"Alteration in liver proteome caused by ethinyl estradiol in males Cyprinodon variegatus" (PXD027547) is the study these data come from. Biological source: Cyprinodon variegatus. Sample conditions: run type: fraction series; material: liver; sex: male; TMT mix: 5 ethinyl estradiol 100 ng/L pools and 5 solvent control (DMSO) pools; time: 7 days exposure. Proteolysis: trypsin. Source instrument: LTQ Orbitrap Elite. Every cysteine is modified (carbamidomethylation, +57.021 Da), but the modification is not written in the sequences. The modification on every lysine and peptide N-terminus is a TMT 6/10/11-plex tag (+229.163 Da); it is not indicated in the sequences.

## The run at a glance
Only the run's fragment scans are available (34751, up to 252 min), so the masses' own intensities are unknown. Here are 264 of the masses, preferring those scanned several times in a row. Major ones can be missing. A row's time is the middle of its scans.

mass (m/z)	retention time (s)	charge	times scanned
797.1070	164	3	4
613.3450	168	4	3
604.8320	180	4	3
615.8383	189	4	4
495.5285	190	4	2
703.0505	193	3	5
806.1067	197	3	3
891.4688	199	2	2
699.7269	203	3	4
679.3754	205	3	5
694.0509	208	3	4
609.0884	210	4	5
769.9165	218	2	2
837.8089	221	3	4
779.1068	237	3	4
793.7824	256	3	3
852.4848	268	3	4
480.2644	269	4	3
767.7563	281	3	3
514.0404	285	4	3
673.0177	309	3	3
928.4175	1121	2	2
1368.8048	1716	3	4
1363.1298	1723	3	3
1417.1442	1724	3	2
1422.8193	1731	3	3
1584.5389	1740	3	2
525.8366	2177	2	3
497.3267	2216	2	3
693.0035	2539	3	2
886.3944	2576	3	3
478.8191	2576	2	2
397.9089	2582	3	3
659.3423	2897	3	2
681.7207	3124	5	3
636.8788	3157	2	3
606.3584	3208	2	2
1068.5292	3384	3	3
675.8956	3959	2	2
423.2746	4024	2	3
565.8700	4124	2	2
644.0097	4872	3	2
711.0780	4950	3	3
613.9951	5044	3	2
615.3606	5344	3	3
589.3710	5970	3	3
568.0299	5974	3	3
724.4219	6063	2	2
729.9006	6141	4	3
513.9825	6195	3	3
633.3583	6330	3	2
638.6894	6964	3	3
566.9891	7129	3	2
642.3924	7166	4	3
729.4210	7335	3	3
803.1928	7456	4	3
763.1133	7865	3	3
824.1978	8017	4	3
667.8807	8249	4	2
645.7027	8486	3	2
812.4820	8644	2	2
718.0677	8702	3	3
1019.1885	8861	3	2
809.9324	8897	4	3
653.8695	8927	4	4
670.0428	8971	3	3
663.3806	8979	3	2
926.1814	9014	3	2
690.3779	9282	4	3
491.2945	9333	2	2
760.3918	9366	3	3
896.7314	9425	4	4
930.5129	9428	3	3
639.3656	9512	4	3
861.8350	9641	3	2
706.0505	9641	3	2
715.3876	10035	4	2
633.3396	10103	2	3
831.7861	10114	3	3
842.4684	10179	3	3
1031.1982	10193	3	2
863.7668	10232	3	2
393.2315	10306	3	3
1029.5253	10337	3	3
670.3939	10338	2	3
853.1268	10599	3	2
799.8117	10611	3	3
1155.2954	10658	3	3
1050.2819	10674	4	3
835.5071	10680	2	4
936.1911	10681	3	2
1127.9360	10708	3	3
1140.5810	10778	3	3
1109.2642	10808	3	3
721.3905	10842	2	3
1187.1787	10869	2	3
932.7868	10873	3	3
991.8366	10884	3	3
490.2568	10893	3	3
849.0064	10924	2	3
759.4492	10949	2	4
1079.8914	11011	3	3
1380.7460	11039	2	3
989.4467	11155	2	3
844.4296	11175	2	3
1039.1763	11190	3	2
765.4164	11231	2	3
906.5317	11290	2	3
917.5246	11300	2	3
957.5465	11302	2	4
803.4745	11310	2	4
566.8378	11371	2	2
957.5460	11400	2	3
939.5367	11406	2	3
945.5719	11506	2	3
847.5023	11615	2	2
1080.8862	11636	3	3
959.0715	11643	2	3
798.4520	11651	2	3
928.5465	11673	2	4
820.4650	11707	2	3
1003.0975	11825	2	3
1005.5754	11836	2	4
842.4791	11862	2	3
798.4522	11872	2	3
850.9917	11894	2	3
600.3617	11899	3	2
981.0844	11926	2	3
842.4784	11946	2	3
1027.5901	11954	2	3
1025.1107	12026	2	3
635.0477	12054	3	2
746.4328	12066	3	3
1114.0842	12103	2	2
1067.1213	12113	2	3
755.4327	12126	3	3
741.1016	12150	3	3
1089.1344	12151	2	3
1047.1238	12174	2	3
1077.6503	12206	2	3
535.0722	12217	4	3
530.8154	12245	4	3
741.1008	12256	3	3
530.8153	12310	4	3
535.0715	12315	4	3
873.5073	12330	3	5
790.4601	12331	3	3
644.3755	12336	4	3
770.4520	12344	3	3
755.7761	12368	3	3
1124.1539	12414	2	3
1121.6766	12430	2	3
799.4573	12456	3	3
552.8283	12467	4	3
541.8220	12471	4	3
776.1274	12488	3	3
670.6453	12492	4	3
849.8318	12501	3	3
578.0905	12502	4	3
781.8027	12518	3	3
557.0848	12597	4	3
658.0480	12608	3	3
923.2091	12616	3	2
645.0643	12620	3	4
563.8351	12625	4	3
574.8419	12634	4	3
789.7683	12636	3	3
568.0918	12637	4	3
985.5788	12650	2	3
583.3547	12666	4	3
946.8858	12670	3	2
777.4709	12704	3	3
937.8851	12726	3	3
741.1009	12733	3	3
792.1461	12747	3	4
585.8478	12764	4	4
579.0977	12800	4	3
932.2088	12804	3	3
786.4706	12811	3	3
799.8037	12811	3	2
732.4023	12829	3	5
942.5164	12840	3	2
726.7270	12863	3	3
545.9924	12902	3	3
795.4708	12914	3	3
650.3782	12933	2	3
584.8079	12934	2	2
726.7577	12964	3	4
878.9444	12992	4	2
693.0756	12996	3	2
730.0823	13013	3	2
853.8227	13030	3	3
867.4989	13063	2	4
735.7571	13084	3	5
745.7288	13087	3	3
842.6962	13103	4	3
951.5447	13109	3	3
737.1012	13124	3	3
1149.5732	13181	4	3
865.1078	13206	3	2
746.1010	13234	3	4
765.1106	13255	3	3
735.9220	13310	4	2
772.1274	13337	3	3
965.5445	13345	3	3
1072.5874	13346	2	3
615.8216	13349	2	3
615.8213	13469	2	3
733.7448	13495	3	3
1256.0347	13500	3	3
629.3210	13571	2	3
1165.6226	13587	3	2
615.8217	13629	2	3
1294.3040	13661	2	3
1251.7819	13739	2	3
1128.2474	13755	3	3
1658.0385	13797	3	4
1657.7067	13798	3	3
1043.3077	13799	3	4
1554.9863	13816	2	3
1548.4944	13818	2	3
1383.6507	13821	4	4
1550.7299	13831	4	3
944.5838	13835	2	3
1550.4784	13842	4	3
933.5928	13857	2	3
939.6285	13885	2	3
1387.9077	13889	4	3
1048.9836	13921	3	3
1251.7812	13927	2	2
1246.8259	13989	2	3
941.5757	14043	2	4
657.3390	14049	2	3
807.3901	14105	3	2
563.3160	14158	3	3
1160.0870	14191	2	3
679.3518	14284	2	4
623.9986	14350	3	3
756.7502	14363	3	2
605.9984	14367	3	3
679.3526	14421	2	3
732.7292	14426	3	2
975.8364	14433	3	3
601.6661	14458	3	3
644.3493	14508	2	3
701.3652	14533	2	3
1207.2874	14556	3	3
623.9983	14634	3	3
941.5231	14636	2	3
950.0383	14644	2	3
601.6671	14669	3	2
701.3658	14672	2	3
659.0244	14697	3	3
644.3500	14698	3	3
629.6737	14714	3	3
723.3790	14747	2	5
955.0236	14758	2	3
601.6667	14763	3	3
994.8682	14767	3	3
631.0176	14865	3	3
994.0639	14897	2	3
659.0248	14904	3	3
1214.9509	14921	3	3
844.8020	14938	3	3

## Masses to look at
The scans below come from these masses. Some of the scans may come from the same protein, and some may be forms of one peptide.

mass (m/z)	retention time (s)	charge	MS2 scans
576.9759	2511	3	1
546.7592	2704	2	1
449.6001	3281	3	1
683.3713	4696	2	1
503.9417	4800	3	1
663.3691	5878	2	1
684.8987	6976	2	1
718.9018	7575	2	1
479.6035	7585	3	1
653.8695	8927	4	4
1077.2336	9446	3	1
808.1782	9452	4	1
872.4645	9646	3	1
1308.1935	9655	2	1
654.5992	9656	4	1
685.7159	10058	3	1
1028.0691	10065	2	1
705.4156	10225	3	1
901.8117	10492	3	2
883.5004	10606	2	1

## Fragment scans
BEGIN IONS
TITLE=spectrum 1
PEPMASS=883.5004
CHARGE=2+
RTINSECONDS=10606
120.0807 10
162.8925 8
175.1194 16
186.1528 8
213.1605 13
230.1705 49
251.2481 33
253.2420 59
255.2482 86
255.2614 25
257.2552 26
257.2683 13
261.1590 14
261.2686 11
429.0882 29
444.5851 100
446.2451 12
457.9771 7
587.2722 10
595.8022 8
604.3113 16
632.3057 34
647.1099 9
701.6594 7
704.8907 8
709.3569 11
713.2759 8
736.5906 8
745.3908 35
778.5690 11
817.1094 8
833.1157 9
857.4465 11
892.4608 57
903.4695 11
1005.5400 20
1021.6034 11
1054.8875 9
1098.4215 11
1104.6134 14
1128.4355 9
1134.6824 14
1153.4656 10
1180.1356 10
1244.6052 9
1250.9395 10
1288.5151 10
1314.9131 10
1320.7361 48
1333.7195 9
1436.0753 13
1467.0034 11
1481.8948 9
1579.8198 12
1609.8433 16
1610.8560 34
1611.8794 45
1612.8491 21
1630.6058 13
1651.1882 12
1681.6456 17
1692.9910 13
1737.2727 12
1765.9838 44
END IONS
Best candidate: TDGELFLVLVTSSR (99%)
Peak identities: 175.1194 is y1, 1021.6034 is y9, 1134.6824 is y10, 1320.7361 is y12, 446.2451 is b2, 632.3057 is b4, 745.3908 is b5, 892.4608 is b6, 1005.5400 is b7, 1104.6134 is b8, 604.3113 is a4, 1765.9838 is precursor, 120.0807 is F immonium, 230.1705 is whole tag

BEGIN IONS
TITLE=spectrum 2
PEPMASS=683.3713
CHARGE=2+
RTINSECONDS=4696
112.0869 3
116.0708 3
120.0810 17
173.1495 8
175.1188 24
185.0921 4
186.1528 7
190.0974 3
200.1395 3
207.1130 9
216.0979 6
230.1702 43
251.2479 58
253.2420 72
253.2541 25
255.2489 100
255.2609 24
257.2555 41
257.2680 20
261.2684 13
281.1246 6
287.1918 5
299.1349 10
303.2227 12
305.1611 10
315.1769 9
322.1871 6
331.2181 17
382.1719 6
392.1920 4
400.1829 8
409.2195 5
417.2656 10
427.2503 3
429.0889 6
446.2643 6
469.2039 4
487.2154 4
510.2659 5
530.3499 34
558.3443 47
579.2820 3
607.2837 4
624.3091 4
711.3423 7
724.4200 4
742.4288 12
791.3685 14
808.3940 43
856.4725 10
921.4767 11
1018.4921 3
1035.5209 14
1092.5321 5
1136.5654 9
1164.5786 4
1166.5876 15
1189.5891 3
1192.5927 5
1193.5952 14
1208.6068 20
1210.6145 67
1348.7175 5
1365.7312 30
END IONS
Best candidate: TNLPSNTSFR (99%)
Peak identities: 175.1188 is y1, 322.1871 is y2, 409.2195 is y3, 510.2659 is y4, 624.3091 is y5, 711.3423 is y6, 808.3940 is y7, 921.4767 is y8, 1035.5209 is y9, 331.2181 is b1, 558.3443 is b3, 742.4288 is b5, 856.4725 is b6, 305.1611 is y2-NH3, 392.1920 is y3-NH3, 607.2837 is y5-NH3, 791.3685 is y7-NH3, 1018.4921 is y9-NH3, 427.2503 is b2-H2O, 724.4200 is b5-H2O, 303.2227 is a1, 417.2656 is a2, 530.3499 is a3, 1365.7312 is precursor, 281.1246 is int(PSN-H2O), 299.1349 is int(PSN), 400.1829 is int(PSNT), 487.2154 is int(PSNTS), 112.0869 is R-NH3 immonium, 120.0810 is F immonium, 230.1702 is whole tag

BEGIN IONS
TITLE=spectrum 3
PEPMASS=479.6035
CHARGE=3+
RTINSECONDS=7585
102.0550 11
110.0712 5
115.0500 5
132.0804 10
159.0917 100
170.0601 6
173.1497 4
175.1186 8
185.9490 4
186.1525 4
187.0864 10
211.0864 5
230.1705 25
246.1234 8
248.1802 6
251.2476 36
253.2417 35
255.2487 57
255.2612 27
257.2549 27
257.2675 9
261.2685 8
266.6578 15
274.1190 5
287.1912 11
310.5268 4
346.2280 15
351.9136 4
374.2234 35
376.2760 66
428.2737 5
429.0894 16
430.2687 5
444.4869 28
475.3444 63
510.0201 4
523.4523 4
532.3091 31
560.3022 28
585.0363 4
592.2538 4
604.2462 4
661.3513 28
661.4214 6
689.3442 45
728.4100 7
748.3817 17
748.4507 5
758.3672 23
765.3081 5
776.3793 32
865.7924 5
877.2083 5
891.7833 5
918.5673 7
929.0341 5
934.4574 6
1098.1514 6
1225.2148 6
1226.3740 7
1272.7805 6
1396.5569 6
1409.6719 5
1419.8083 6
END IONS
Best candidate: GSWESWVK (99%)
Peak identities: 376.2760 is y1, 475.3444 is y2, 661.4214 is y3, 748.4507 is y4, 287.1912 is b1, 374.2234 is b2, 560.3022 is b3, 689.3442 is b4, 776.3793 is b5, 758.3672 is b5-H2O, 346.2280 is a2, 532.3091 is a3, 661.3513 is a4, 748.3817 is a5, 246.1234 is int(SW-CO), 274.1190 is int(SW), 102.0550 is E immonium, 159.0917 is W immonium, 230.1705 is whole tag

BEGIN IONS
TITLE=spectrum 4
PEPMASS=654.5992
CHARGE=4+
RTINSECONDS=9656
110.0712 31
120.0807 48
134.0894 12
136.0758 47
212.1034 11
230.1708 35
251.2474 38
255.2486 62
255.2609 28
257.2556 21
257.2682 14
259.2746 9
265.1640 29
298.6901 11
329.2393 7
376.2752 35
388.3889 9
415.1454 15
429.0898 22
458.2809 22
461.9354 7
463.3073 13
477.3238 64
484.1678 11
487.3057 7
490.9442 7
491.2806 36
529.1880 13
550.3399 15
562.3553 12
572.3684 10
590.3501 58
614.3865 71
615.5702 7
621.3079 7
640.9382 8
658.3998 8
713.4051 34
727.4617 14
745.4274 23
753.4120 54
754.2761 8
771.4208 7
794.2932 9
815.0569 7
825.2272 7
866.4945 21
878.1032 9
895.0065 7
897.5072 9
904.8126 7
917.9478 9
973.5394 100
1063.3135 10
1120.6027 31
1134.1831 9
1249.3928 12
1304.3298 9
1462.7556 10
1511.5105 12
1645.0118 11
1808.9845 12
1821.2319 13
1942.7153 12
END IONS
Best candidate: FNVYLLPDSDNPNAIYSSK (99%)
Peak identities: 376.2752 is y1, 463.3073 is y2, 550.3399 is y3, 713.4051 is y4, 491.2806 is b2, 590.3501 is b3, 753.4120 is b4, 866.4945 is b5, 562.3553 is a3, 415.1454 is int(PDSD), 529.1880 is int(PDSDN), 120.0807 is F immonium, 136.0758 is Y immonium, 230.1708 is whole tag

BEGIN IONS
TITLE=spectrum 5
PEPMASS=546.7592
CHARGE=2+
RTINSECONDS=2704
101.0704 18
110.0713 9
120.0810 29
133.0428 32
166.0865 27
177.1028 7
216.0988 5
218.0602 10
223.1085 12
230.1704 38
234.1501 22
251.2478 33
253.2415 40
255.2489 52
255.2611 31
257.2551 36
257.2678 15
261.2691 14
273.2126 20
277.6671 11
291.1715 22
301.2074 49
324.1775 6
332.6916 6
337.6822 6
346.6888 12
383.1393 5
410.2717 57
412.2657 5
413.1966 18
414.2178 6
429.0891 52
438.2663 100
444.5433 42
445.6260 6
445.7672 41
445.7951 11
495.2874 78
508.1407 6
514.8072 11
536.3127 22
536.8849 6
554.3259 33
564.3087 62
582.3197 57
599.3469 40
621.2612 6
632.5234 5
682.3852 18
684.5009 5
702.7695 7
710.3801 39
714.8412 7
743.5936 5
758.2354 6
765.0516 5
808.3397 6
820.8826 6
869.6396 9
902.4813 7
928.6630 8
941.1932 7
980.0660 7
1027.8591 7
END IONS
Best candidate: AHGSQCGF (99%)
Peak identities: 166.0865 is y1, 223.1085 is y2, 383.1393 is y3, 301.2074 is b1, 438.2663 is b2, 495.2874 is b3, 582.3197 is b4, 710.3801 is b5, 564.3087 is b4-H2O, 346.6888 is b5-H2O++, 273.2126 is a1, 410.2717 is a2, 554.3259 is a4, 682.3852 is a5, 216.0988 is int(SQ), 218.0602 is int(CG), 101.0704 is Q immonium, 110.0713 is H immonium, 120.0810 is F immonium, 133.0428 is C(cam) immonium, 230.1704 is whole tag

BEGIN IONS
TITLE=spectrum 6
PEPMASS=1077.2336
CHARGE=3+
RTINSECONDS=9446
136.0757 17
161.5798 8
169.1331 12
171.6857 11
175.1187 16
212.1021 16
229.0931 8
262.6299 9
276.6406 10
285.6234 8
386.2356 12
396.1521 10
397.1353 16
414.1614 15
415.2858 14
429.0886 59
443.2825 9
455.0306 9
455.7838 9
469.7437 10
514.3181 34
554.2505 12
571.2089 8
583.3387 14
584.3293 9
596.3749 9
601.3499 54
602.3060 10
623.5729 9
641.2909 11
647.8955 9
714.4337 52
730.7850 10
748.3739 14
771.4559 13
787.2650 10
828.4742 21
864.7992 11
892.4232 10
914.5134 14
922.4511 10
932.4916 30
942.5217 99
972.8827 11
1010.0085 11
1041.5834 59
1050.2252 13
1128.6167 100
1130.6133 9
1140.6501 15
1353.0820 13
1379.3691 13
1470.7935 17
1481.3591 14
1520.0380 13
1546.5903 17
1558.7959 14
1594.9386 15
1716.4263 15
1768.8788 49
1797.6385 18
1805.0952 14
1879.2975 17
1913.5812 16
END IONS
Best candidate: NVASLGGNVVSAYPNSDLNPVLAAGSCVVR (99%)
Peak identities: 175.1187 is y1, 748.3739 is y7, 932.4916 is y9, 1128.6167 is y11, 1470.7935 is y14, 1768.8788 is y17, 443.2825 is b2, 514.3181 is b3, 601.3499 is b4, 714.4337 is b5, 771.4559 is b6, 828.4742 is b7, 942.5217 is b8, 1041.5834 is b9, 1140.6501 is b10, 602.3060 is y5-H2O, 583.3387 is b4-H2O, 584.3293 is b4-NH3, 415.2858 is a2, 212.1021 is int(PN), 229.0931 is int(GGN), 414.1614 is int(PNSD), 641.2909 is int(PNSDLN), 136.0757 is Y immonium

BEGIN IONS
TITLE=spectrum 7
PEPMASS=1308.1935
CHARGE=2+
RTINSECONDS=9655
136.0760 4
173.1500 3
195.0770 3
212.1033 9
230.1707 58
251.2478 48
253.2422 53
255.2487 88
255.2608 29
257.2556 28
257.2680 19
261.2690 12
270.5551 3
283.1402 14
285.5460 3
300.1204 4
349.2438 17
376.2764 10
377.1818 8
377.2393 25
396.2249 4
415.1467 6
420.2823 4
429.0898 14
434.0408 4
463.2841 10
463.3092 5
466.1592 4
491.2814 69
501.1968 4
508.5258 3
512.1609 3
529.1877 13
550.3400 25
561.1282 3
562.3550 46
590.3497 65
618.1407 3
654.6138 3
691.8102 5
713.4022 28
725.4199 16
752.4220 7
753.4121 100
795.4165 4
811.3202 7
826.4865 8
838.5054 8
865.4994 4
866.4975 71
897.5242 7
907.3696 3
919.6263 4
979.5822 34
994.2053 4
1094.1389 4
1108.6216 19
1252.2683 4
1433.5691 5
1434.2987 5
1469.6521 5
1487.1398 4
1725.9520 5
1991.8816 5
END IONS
The same neutral mass as scan 4, in a different charge state and at about the same time. The peaks in common include that scan's b2, b3, b4, b5, y1, y2, y3 and y4.
Best candidate: FNVYLLPDSDNPNAIYSSK (99%)
Peak identities: 376.2764 is y1, 463.3092 is y2, 550.3400 is y3, 713.4022 is y4, 826.4865 is y5, 897.5242 is y6, 1108.6216 is y8, 377.2393 is b1, 491.2814 is b2, 590.3497 is b3, 753.4121 is b4, 866.4975 is b5, 979.5822 is b6, 349.2438 is a1, 463.2841 is a2, 562.3550 is a3, 725.4199 is a4, 838.5054 is a5, 212.1033 is int(NP), 283.1402 is int(PNA), 300.1204 is int(PDS), 377.1818 is int(NVY), 396.2249 is int(PNAI), 415.1467 is int(PDSD), 529.1877 is int(PDSDN), 136.0760 is Y immonium, 230.1707 is whole tag

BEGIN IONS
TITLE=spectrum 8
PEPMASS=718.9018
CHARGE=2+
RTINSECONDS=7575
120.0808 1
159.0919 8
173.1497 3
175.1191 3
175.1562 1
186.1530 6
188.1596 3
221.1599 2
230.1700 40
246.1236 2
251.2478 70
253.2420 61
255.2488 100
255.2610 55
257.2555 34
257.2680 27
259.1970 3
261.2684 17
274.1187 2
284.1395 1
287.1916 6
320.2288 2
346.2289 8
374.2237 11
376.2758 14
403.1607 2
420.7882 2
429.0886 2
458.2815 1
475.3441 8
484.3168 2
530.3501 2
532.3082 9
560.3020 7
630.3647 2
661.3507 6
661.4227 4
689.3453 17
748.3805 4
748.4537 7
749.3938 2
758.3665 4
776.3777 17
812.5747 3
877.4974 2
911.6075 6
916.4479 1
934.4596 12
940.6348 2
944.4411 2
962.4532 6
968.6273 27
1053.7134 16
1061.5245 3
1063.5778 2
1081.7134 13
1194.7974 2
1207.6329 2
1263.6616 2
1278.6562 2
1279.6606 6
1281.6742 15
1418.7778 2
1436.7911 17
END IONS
The same neutral mass as scan 3, at another charge and at about the same time. The peaks in common include that scan's b2, b3, b4, b5, y1, y2, y3 and y4.
Best candidate: GSWESWVK (99%)
Peak identities: 376.2758 is y1, 475.3441 is y2, 661.4227 is y3, 748.4537 is y4, 877.4974 is y5, 1063.5778 is y6, 287.1916 is b1, 374.2237 is b2, 560.3020 is b3, 689.3453 is b4, 776.3777 is b5, 962.4532 is b6, 1061.5245 is b7, 758.3665 is b5-H2O, 944.4411 is b6-H2O, 259.1970 is a1, 346.2289 is a2, 532.3082 is a3, 661.3507 is a4, 748.3805 is a5, 934.4596 is a6, 1436.7911 is precursor, 159.0919 is W immonium, 230.1700 is whole tag

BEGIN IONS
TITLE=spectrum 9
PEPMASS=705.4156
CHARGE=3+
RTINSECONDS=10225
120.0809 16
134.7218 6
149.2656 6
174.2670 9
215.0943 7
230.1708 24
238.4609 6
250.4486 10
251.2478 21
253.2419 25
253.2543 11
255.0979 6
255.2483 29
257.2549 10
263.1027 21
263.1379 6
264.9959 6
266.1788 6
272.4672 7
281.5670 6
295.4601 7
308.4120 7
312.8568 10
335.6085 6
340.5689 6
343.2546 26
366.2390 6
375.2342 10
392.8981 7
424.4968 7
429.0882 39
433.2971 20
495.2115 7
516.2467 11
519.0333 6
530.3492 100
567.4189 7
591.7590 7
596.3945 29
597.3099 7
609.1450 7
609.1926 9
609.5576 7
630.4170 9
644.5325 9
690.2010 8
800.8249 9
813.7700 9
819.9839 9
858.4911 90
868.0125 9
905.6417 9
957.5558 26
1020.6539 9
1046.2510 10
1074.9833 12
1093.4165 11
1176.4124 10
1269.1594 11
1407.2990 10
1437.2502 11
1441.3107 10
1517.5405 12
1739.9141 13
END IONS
Best candidate: LPGVFDVITAQDVPGK (85%) or anything else (15%)
Peak identities: 433.2971 is y2, 530.3492 is y3, 343.2546 is b1, 596.3945 is b4, 858.4911 is b6, 957.5558 is b7, 516.2467 is int(PGVFD), 120.0809 is F immonium, 230.1708 is whole tag

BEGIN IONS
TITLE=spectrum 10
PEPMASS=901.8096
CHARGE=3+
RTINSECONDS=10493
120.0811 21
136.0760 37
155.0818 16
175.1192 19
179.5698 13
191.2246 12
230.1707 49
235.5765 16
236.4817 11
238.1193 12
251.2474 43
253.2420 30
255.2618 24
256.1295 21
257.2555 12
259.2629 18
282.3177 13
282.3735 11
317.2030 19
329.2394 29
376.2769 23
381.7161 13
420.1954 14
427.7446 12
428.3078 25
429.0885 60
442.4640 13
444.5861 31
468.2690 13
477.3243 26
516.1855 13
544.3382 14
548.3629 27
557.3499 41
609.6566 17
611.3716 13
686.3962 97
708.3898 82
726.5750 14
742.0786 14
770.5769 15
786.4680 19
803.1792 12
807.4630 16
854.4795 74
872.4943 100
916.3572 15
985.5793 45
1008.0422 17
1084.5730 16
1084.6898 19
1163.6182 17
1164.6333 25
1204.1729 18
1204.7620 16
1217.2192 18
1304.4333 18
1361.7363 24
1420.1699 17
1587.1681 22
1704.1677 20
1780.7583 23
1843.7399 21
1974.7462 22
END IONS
Best candidate: VVEEVSLYFGGMGPTTVCATK (99%)
Peak identities: 376.2769 is y1, 477.3243 is y2, 548.3629 is y3, 708.3898 is y4, 807.4630 is y5, 329.2394 is b1, 428.3078 is b2, 557.3499 is b3, 686.3962 is b4, 872.4943 is b6, 985.5793 is b7, 854.4795 is b6-H2O, 155.0818 is int(GP), 238.1193 is int(GPT-H2O), 256.1295 is int(GPT), 120.0811 is F immonium, 136.0760 is Y immonium, 230.1707 is whole tag

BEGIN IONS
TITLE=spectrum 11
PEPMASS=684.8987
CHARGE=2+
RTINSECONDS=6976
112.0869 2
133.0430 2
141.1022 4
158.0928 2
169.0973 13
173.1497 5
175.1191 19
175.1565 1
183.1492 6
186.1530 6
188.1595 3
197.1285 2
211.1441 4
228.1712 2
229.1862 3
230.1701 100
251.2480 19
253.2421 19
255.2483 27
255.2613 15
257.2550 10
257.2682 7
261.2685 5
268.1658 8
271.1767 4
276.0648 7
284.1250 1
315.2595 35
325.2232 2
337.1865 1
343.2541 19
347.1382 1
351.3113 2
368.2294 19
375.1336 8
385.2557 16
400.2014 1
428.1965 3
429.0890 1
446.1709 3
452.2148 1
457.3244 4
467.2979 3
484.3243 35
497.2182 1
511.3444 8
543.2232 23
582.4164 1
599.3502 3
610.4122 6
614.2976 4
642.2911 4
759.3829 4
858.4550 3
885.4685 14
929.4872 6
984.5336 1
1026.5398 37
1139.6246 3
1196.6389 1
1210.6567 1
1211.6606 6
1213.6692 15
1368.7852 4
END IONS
Best candidate: IPAVCDVPLR (99%)
Peak identities: 175.1191 is y1, 385.2557 is y3, 484.3243 is y4, 599.3502 is y5, 759.3829 is y6, 858.4550 is y7, 929.4872 is y8, 1026.5398 is y9, 343.2541 is b1, 511.3444 is b3, 610.4122 is b4, 885.4685 is b6, 984.5336 is b7, 158.0928 is y1-NH3, 271.1767 is y2-NH3, 368.2294 is y3-NH3, 467.2979 is y4-NH3, 315.2595 is a1, 582.4164 is a4, 1368.7852 is precursor, 268.1658 is int(PAV), 375.1336 is int(VCD), 428.1965 is int(PAVC), 446.1709 is int(AVCD), 543.2232 is int(PAVCD), 642.2911 is int(PAVCDV), 112.0869 is R-NH3 immonium, 133.0430 is C(cam) immonium, 230.1701 is whole tag

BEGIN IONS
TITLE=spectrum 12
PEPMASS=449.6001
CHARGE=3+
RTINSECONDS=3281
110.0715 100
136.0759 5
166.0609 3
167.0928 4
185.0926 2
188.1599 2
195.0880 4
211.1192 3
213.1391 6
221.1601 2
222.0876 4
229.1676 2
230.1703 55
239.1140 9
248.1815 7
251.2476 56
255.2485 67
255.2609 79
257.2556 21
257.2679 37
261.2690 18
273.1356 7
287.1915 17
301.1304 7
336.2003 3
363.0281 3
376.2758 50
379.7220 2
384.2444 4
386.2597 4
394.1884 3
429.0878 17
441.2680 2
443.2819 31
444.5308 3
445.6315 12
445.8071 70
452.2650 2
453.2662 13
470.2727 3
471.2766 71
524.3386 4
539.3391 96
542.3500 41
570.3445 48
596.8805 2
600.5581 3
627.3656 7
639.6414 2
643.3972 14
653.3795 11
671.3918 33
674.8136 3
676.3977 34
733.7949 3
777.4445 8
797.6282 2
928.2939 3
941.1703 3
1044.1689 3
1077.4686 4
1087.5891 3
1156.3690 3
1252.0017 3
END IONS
Best candidate: GPSVTHYK (99%)
Peak identities: 376.2758 is y1, 539.3391 is y2, 676.3977 is y3, 777.4445 is y4, 287.1915 is b1, 384.2444 is b2, 471.2766 is b3, 570.3445 is b4, 671.3918 is b5, 453.2662 is b3-H2O, 653.3795 is b5-H2O, 443.2819 is a3, 542.3500 is a4, 643.3972 is a5, 185.0926 is int(PS), 211.1192 is int(TH-CO), 239.1140 is int(TH), 273.1356 is int(HY-CO), 301.1304 is int(HY), 110.0715 is H immonium, 136.0759 is Y immonium, 230.1703 is whole tag

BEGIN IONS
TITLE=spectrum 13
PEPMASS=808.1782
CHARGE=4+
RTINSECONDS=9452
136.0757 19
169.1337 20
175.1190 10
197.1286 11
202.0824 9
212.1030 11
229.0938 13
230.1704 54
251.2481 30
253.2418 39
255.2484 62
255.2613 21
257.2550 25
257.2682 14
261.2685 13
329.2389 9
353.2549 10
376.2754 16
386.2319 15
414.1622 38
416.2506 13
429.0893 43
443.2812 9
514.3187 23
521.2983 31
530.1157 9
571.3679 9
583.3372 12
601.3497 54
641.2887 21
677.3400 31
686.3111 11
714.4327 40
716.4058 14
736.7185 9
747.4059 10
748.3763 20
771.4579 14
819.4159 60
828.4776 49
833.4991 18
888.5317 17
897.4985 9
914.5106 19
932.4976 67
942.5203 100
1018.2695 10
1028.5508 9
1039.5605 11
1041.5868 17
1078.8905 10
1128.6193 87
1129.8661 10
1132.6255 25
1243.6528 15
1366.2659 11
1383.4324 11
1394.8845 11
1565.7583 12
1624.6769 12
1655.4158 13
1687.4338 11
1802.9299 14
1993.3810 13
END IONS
The same neutral mass as scan 6, in a different charge state and at about the same time. Recurring here: that scan's b6, b7, b8, b9, y1, y7, y9 and y11.
Best candidate: NVASLGGNVVSAYPNSDLNPVLAAGSCVVR (90%)
Peak identities: 175.1190 is y1, 677.3400 is y6, 748.3763 is y7, 819.4159 is y8, 932.4976 is y9, 1128.6193 is y11, 443.2812 is b2, 514.3187 is b3, 601.3497 is b4, 714.4327 is b5, 771.4579 is b6, 828.4776 is b7, 942.5203 is b8, 1041.5868 is b9, 583.3372 is b4-H2O, 169.1337 is int(PV-CO), 197.1286 is int(PV), 202.0824 is int(NS), 212.1030 is int(PN), 229.0938 is int(GGN), 414.1622 is int(PNSD), 641.2887 is int(PNSDLN), 136.0757 is Y immonium, 230.1704 is whole tag

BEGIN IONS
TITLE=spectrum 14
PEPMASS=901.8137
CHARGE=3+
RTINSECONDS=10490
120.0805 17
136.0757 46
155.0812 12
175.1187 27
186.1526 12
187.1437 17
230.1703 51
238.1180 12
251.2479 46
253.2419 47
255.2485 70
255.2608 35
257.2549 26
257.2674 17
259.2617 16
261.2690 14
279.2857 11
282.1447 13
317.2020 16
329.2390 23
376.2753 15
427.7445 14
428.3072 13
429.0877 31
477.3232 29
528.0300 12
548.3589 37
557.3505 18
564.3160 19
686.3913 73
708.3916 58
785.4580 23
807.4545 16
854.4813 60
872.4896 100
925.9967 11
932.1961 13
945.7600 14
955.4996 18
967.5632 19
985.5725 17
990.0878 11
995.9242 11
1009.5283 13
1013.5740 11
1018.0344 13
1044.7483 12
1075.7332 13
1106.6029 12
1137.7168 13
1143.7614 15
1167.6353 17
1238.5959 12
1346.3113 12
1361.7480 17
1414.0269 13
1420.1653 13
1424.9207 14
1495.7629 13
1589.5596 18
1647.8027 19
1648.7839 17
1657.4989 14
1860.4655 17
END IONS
Same precursor as scan 10 and at about the same time. Recurring here: scan 10's b4, b6, b7, y1, y2, y3, y4 and y5.
Best candidate: VVEEVSLYFGGMGPTTVCATK (99%)
Peak identities: 376.2753 is y1, 477.3232 is y2, 548.3589 is y3, 708.3916 is y4, 807.4545 is y5, 1106.6029 is y8, 1009.5283 is y17++, 329.2390 is b1, 428.3072 is b2, 557.3505 is b3, 686.3913 is b4, 785.4580 is b5, 872.4896 is b6, 985.5725 is b7, 854.4813 is b6-H2O, 967.5632 is b7-H2O, 155.0812 is int(GP), 120.0805 is F immonium, 136.0757 is Y immonium, 230.1703 is whole tag

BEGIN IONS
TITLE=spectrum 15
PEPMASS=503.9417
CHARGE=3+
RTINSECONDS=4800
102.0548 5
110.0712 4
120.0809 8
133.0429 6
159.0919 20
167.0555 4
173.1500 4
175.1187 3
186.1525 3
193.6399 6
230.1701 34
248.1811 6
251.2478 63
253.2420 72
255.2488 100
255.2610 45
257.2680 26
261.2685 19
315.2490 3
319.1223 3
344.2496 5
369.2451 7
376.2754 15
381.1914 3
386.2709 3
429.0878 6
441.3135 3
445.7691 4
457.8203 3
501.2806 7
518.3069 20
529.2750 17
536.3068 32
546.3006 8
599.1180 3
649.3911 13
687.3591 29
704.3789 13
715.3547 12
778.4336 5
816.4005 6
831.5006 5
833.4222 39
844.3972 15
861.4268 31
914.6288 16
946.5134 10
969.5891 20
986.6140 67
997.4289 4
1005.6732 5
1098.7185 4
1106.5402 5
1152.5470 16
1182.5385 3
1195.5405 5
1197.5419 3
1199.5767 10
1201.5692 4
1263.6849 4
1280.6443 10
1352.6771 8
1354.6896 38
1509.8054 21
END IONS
Best candidate: RCWELCK (99%)
Peak identities: 376.2754 is y1, 536.3068 is y2, 649.3911 is y3, 778.4336 is y4, 386.2709 is b1, 193.6399 is b1++, 546.3006 is b2, 861.4268 is b4, 1106.5402 is y6-H2O, 529.2750 is b2-NH3, 715.3547 is b3-NH3, 844.3972 is b4-NH3, 518.3069 is a2, 704.3789 is a3, 1509.8054 is precursor, 102.0548 is E immonium, 133.0429 is C(cam) immonium, 159.0919 is W immonium, 230.1701 is whole tag

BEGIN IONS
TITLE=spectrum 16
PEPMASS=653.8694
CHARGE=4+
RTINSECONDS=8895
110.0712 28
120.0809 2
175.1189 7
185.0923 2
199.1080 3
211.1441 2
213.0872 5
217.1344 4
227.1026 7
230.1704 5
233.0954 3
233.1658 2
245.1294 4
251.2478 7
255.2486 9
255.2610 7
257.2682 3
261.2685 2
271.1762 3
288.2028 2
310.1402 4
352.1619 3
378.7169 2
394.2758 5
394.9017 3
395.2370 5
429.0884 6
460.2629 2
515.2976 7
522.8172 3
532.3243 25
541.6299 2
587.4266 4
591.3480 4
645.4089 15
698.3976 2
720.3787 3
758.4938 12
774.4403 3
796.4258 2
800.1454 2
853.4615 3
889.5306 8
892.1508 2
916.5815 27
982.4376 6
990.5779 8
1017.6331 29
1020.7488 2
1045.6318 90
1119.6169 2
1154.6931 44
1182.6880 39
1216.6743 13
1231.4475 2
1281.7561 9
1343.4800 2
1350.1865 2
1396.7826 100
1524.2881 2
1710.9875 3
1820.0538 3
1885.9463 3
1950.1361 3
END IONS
Best candidate: KVTEEHVDPETMLLPFLR (99%)
Peak identities: 175.1189 is y1, 288.2028 is y2, 532.3243 is y4, 645.4089 is y5, 758.4938 is y6, 889.5306 is y7, 990.5779 is y8, 1119.6169 is y9, 1216.6743 is y10, 587.4266 is b1, 394.2758 is b3++, 916.5815 is b4, 1045.6318 is b5, 1182.6880 is b6, 394.9017 is b6+++, 1281.7561 is b7, 1396.7826 is b8, 541.6299 is b10+++, 271.1762 is y2-NH3, 515.2976 is y4-NH3, 853.4615 is b11-H2O++, 1017.6331 is a5, 1154.6931 is a6, 185.0923 is int(DP-CO), 199.1080 is int(PE-CO), 211.1441 is int(LP), 213.0872 is int(DP), 227.1026 is int(PE), 233.0954 is int(TM), 245.1294 is int(ML), 352.1619 is int(HVD), 110.0712 is H immonium, 120.0809 is F immonium, 230.1704 is whole tag

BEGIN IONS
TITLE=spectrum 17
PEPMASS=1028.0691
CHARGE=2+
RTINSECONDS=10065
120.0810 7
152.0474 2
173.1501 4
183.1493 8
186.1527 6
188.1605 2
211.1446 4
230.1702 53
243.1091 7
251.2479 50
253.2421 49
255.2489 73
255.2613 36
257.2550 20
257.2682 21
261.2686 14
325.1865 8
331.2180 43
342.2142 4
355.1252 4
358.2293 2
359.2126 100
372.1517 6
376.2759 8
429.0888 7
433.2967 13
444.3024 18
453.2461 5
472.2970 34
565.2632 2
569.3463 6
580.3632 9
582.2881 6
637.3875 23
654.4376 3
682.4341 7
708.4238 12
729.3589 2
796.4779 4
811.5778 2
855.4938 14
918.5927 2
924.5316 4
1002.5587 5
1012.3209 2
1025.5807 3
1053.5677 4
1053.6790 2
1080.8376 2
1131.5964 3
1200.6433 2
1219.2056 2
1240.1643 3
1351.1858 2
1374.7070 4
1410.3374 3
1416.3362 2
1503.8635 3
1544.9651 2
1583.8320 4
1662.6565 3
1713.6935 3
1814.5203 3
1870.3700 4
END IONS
Best candidate: EIPLNQEFFAGFGK (99%)
Peak identities: 376.2759 is y1, 433.2967 is y2, 580.3632 is y3, 637.3875 is y4, 708.4238 is y5, 855.4938 is y6, 1002.5587 is y7, 1131.5964 is y8, 1583.8320 is y12, 359.2126 is b1, 472.2970 is b2, 569.3463 is b3, 682.4341 is b4, 796.4779 is b5, 924.5316 is b6, 1053.5677 is b7, 1200.6433 is b8, 331.2180 is a1, 444.3024 is a2, 654.4376 is a4, 1025.5807 is a7, 183.1493 is int(IP-CO), 211.1446 is int(IP), 243.1091 is int(NQ), 325.1865 is int(PLN), 372.1517 is int(NQE), 453.2461 is int(PLNQ), 582.2881 is int(PLNQE), 729.3589 is int(PLNQEF), 120.0810 is F immonium, 230.1702 is whole tag

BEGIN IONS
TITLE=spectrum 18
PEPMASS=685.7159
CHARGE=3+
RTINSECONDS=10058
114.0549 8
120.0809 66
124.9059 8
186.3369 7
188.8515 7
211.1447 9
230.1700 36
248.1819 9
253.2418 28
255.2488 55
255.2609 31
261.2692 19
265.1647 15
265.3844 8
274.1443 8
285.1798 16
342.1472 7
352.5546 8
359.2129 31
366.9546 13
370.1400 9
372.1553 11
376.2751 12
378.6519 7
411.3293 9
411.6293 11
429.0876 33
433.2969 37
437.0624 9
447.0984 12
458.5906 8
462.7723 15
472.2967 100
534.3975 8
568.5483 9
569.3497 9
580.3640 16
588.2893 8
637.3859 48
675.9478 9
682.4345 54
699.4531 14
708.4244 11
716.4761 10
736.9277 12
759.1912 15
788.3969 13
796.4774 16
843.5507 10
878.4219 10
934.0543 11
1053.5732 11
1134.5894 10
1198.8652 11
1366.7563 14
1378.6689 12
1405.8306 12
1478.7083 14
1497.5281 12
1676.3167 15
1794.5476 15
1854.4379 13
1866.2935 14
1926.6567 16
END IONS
Same neutral mass as scan 17, in a different charge state and at about the same time. Recurring here: scan 17's b4, b5, b7, y1, y2, y3, y4 and y5.
Best candidate: EIPLNQEFFAGFGK (99%)
Peak identities: 376.2751 is y1, 433.2969 is y2, 580.3640 is y3, 637.3859 is y4, 708.4244 is y5, 359.2129 is b1, 472.2967 is b2, 569.3497 is b3, 682.4345 is b4, 796.4774 is b5, 1053.5732 is b7, 120.0809 is F immonium, 230.1700 is whole tag

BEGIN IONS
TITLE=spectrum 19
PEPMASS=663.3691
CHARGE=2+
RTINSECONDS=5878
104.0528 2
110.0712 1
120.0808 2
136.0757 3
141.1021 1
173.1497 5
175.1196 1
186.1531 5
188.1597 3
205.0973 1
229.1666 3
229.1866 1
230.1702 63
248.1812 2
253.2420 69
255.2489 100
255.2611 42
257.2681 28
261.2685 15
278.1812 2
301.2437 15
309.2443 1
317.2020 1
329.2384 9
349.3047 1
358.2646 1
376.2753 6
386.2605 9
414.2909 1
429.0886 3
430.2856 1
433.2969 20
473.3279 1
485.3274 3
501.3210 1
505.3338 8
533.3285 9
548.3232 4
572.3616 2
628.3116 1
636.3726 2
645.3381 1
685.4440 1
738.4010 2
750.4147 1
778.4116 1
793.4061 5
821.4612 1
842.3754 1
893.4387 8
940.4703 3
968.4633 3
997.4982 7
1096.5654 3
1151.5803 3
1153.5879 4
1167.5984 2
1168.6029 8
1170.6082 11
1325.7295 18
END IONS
Best candidate: VGFMNDGK (99%)
Peak identities: 376.2753 is y1, 433.2969 is y2, 548.3232 is y3, 793.4061 is y5, 940.4703 is y6, 997.4982 is y7, 329.2384 is b1, 386.2605 is b2, 533.3285 is b3, 778.4116 is b5, 893.4387 is b6, 645.3381 is y4-NH3, 301.2437 is a1, 358.2646 is a2, 505.3338 is a3, 750.4147 is a5, 1325.7295 is precursor, 104.0528 is M immonium, 120.0808 is F immonium, 230.1702 is whole tag

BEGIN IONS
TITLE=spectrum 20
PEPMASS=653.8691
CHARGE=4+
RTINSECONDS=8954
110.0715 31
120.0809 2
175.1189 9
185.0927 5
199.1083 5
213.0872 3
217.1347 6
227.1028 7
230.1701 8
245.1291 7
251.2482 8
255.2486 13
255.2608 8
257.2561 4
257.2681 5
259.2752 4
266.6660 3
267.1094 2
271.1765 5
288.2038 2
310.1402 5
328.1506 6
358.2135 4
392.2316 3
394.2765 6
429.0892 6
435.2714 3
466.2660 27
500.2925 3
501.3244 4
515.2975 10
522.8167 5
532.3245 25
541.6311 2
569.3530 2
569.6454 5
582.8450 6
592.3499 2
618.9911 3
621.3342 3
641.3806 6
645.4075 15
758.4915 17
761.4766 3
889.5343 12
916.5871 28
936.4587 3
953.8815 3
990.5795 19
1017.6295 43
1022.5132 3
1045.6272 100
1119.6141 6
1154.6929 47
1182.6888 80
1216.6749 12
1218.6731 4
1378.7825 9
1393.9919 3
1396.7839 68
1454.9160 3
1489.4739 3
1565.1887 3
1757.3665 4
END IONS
Same precursor as scan 16. Shared peaks include that scan's y2, y4, y5, y6, y7, y8, y9 and y10.
Best candidate: KVTEEHVDPETMLLPFLR (99%)
Peak identities: 175.1189 is y1, 288.2038 is y2, 435.2714 is y3, 532.3245 is y4, 266.6660 is y4++, 645.4075 is y5, 758.4915 is y6, 889.5343 is y7, 990.5795 is y8, 1119.6141 is y9, 1216.6749 is y10, 394.2765 is b3++, 916.5871 is b4, 1045.6272 is b5, 1182.6888 is b6, 641.3806 is b7++, 1396.7839 is b8, 466.2660 is b8+++, 541.6311 is b10+++, 618.9911 is b12+++, 271.1765 is y2-NH3, 515.2975 is y4-NH3, 582.8450 is b6-H2O++, 1378.7825 is b8-H2O, 1017.6295 is a5, 1154.6929 is a6, 185.0927 is int(DP-CO), 199.1083 is int(PE-CO), 213.0872 is int(DP), 217.1347 is int(PF-CO), 227.1028 is int(PE), 245.1291 is int(PF), 267.1094 is int(EH), 310.1402 is int(PET-H2O), 328.1506 is int(PET), 358.2135 is int(MLL), 110.0715 is H immonium, 120.0809 is F immonium, 230.1701 is whole tag

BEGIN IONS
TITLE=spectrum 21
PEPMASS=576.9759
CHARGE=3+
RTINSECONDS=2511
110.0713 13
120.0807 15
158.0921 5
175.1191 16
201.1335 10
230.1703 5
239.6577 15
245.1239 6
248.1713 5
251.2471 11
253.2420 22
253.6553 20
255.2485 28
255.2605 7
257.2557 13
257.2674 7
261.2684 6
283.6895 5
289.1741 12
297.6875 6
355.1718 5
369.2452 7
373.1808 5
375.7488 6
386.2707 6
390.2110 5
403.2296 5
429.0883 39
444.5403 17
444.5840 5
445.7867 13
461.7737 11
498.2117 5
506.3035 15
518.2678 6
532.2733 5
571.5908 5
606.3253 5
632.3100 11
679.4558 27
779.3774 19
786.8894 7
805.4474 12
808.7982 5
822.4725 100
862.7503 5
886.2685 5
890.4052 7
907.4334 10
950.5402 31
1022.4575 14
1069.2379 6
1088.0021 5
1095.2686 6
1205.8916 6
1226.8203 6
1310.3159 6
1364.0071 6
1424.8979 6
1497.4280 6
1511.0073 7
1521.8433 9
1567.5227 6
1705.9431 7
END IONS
Best candidate: RHAIDQFNQQSR (99%)
Peak identities: 175.1191 is y1, 390.2110 is y3, 518.2678 is y4, 632.3100 is y5, 779.3774 is y6, 907.4334 is y7, 1022.4575 is y8, 386.2707 is b1, 297.6875 is b3++, 822.4725 is b5, 950.5402 is b6, 606.3253 is b8++, 158.0921 is y1-NH3, 245.1239 is y2-NH3, 373.1808 is y3-NH3, 890.4052 is y7-NH3, 506.3035 is b2-NH3, 253.6553 is b2-NH3++, 289.1741 is b3-NH3++, 805.4474 is b5-NH3, 403.2296 is b5-NH3++, 110.0713 is H immonium, 120.0807 is F immonium, 230.1703 is whole tag

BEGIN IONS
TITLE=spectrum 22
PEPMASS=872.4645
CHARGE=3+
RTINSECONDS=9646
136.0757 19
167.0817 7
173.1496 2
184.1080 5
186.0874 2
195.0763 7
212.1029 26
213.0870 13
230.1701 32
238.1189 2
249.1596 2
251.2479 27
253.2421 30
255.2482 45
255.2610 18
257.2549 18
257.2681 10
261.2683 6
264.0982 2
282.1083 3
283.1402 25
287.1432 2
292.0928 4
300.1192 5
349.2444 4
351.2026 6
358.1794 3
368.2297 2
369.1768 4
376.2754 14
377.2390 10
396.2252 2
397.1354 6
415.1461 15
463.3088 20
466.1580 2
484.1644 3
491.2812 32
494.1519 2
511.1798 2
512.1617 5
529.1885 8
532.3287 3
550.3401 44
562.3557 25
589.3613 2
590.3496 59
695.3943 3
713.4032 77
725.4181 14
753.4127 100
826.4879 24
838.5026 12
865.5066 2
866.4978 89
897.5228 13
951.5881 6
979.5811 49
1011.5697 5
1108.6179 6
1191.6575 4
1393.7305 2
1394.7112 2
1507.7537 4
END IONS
Same neutral mass as scan 7, in a different charge state and at about the same time. The peaks in common include that scan's b6, y1, y2, y3, y4, y5, y6 and y8.
Best candidate: FNVYLLPDSDNPNAIYSSK (99%)
Peak identities: 376.2754 is y1, 463.3088 is y2, 550.3401 is y3, 713.4032 is y4, 826.4879 is y5, 897.5228 is y6, 1011.5697 is y7, 1108.6179 is y8, 377.2390 is b1, 491.2812 is b2, 590.3496 is b3, 753.4127 is b4, 866.4978 is b5, 979.5811 is b6, 1191.6575 is b8, 1393.7305 is b10, 1507.7537 is b11, 532.3287 is y3-H2O, 695.3943 is y4-H2O, 349.2444 is a1, 562.3557 is a3, 725.4181 is a4, 838.5026 is a5, 951.5881 is a6, 184.1080 is int(NP-CO), 186.0874 is int(NA), 212.1029 is int(NP), 213.0870 is int(PD), 282.1083 is int(PDS-H2O), 283.1402 is int(PNA), 300.1192 is int(PDS), 396.2252 is int(PNAI), 415.1461 is int(PDSD), 529.1885 is int(PDSDN), 136.0757 is Y immonium, 230.1701 is whole tag

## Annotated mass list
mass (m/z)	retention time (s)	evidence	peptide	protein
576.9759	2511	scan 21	RHAIDQFNQQSR	Aldehyde oxidase 6 (A0A3Q2DJQ9)
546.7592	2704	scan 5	AHGSQCGF	Aldehyde oxidase 6 (A0A3Q2DJQ9)
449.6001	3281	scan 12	GPSVTHYK	Aldehyde oxidase 6 (A0A3Q2DJQ9)
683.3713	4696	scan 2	TNLPSNTSFR	Aldehyde oxidase 6 (A0A3Q2DJQ9)
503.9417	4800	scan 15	RCWELCK	Aldehyde oxidase 6 (A0A3Q2DJQ9)
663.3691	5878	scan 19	VGFMNDGK	Aldehyde oxidase 6 (A0A3Q2DJQ9)
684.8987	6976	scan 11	IPAVCDVPLR	Aldehyde oxidase 6 (A0A3Q2DJQ9)
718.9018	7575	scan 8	GSWESWVK	Aldehyde oxidase 6 (A0A3Q2DJQ9)
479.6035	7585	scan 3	GSWESWVK	Aldehyde oxidase 6 (A0A3Q2DJQ9)
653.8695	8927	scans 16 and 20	KVTEEHVDPETMLLPFLR	Aldehyde oxidase 6 (A0A3Q2DJQ9)
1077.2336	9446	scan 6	NVASLGGNVVSAYPNSDLNPVLAAGSCVVR	Aldehyde oxidase 6 (A0A3Q2DJQ9)
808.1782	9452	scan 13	NVASLGGNVVSAYPNSDLNPVLAAGSCVVR	Aldehyde oxidase 6 (A0A3Q2DJQ9)
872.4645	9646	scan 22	FNVYLLPDSDNPNAIYSSK	Aldehyde oxidase 6 (A0A3Q2DJQ9)
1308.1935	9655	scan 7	FNVYLLPDSDNPNAIYSSK	Aldehyde oxidase 6 (A0A3Q2DJQ9)
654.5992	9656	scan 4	FNVYLLPDSDNPNAIYSSK	Aldehyde oxidase 6 (A0A3Q2DJQ9)
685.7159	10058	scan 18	EIPLNQEFFAGFGK	Aldehyde oxidase 6 (A0A3Q2DJQ9)
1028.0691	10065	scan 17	EIPLNQEFFAGFGK	Aldehyde oxidase 6 (A0A3Q2DJQ9)
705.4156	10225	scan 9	LPGVFDVITAQDVPGK	Aldehyde oxidase 6 (A0A3Q2DJQ9)
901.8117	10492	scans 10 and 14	VVEEVSLYFGGMGPTTVCATK	Aldehyde oxidase 6 (A0A3Q2DJQ9)
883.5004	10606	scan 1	TDGELFLVLVTSSR	Aldehyde oxidase 6 (A0A3Q2DJQ9)

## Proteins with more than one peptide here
- Scans 1, 2, 3, 4, 5, 6, 7, 8, 9, 10, 11, 12, 13, 14, 15, 16, 17, 18, 19, 20, 21 and 22: 15 peptides of Aldehyde oxidase 6 (A0A3Q2DJQ9). These scans cover residues 18-35, 112-119, 350-379, 388-401, 454-474, 600-613, 629-644, 851-858, 906-915, 952-959, 969-975, 984-995, 1114-1121 and 1232-1260 of its 1332 residues.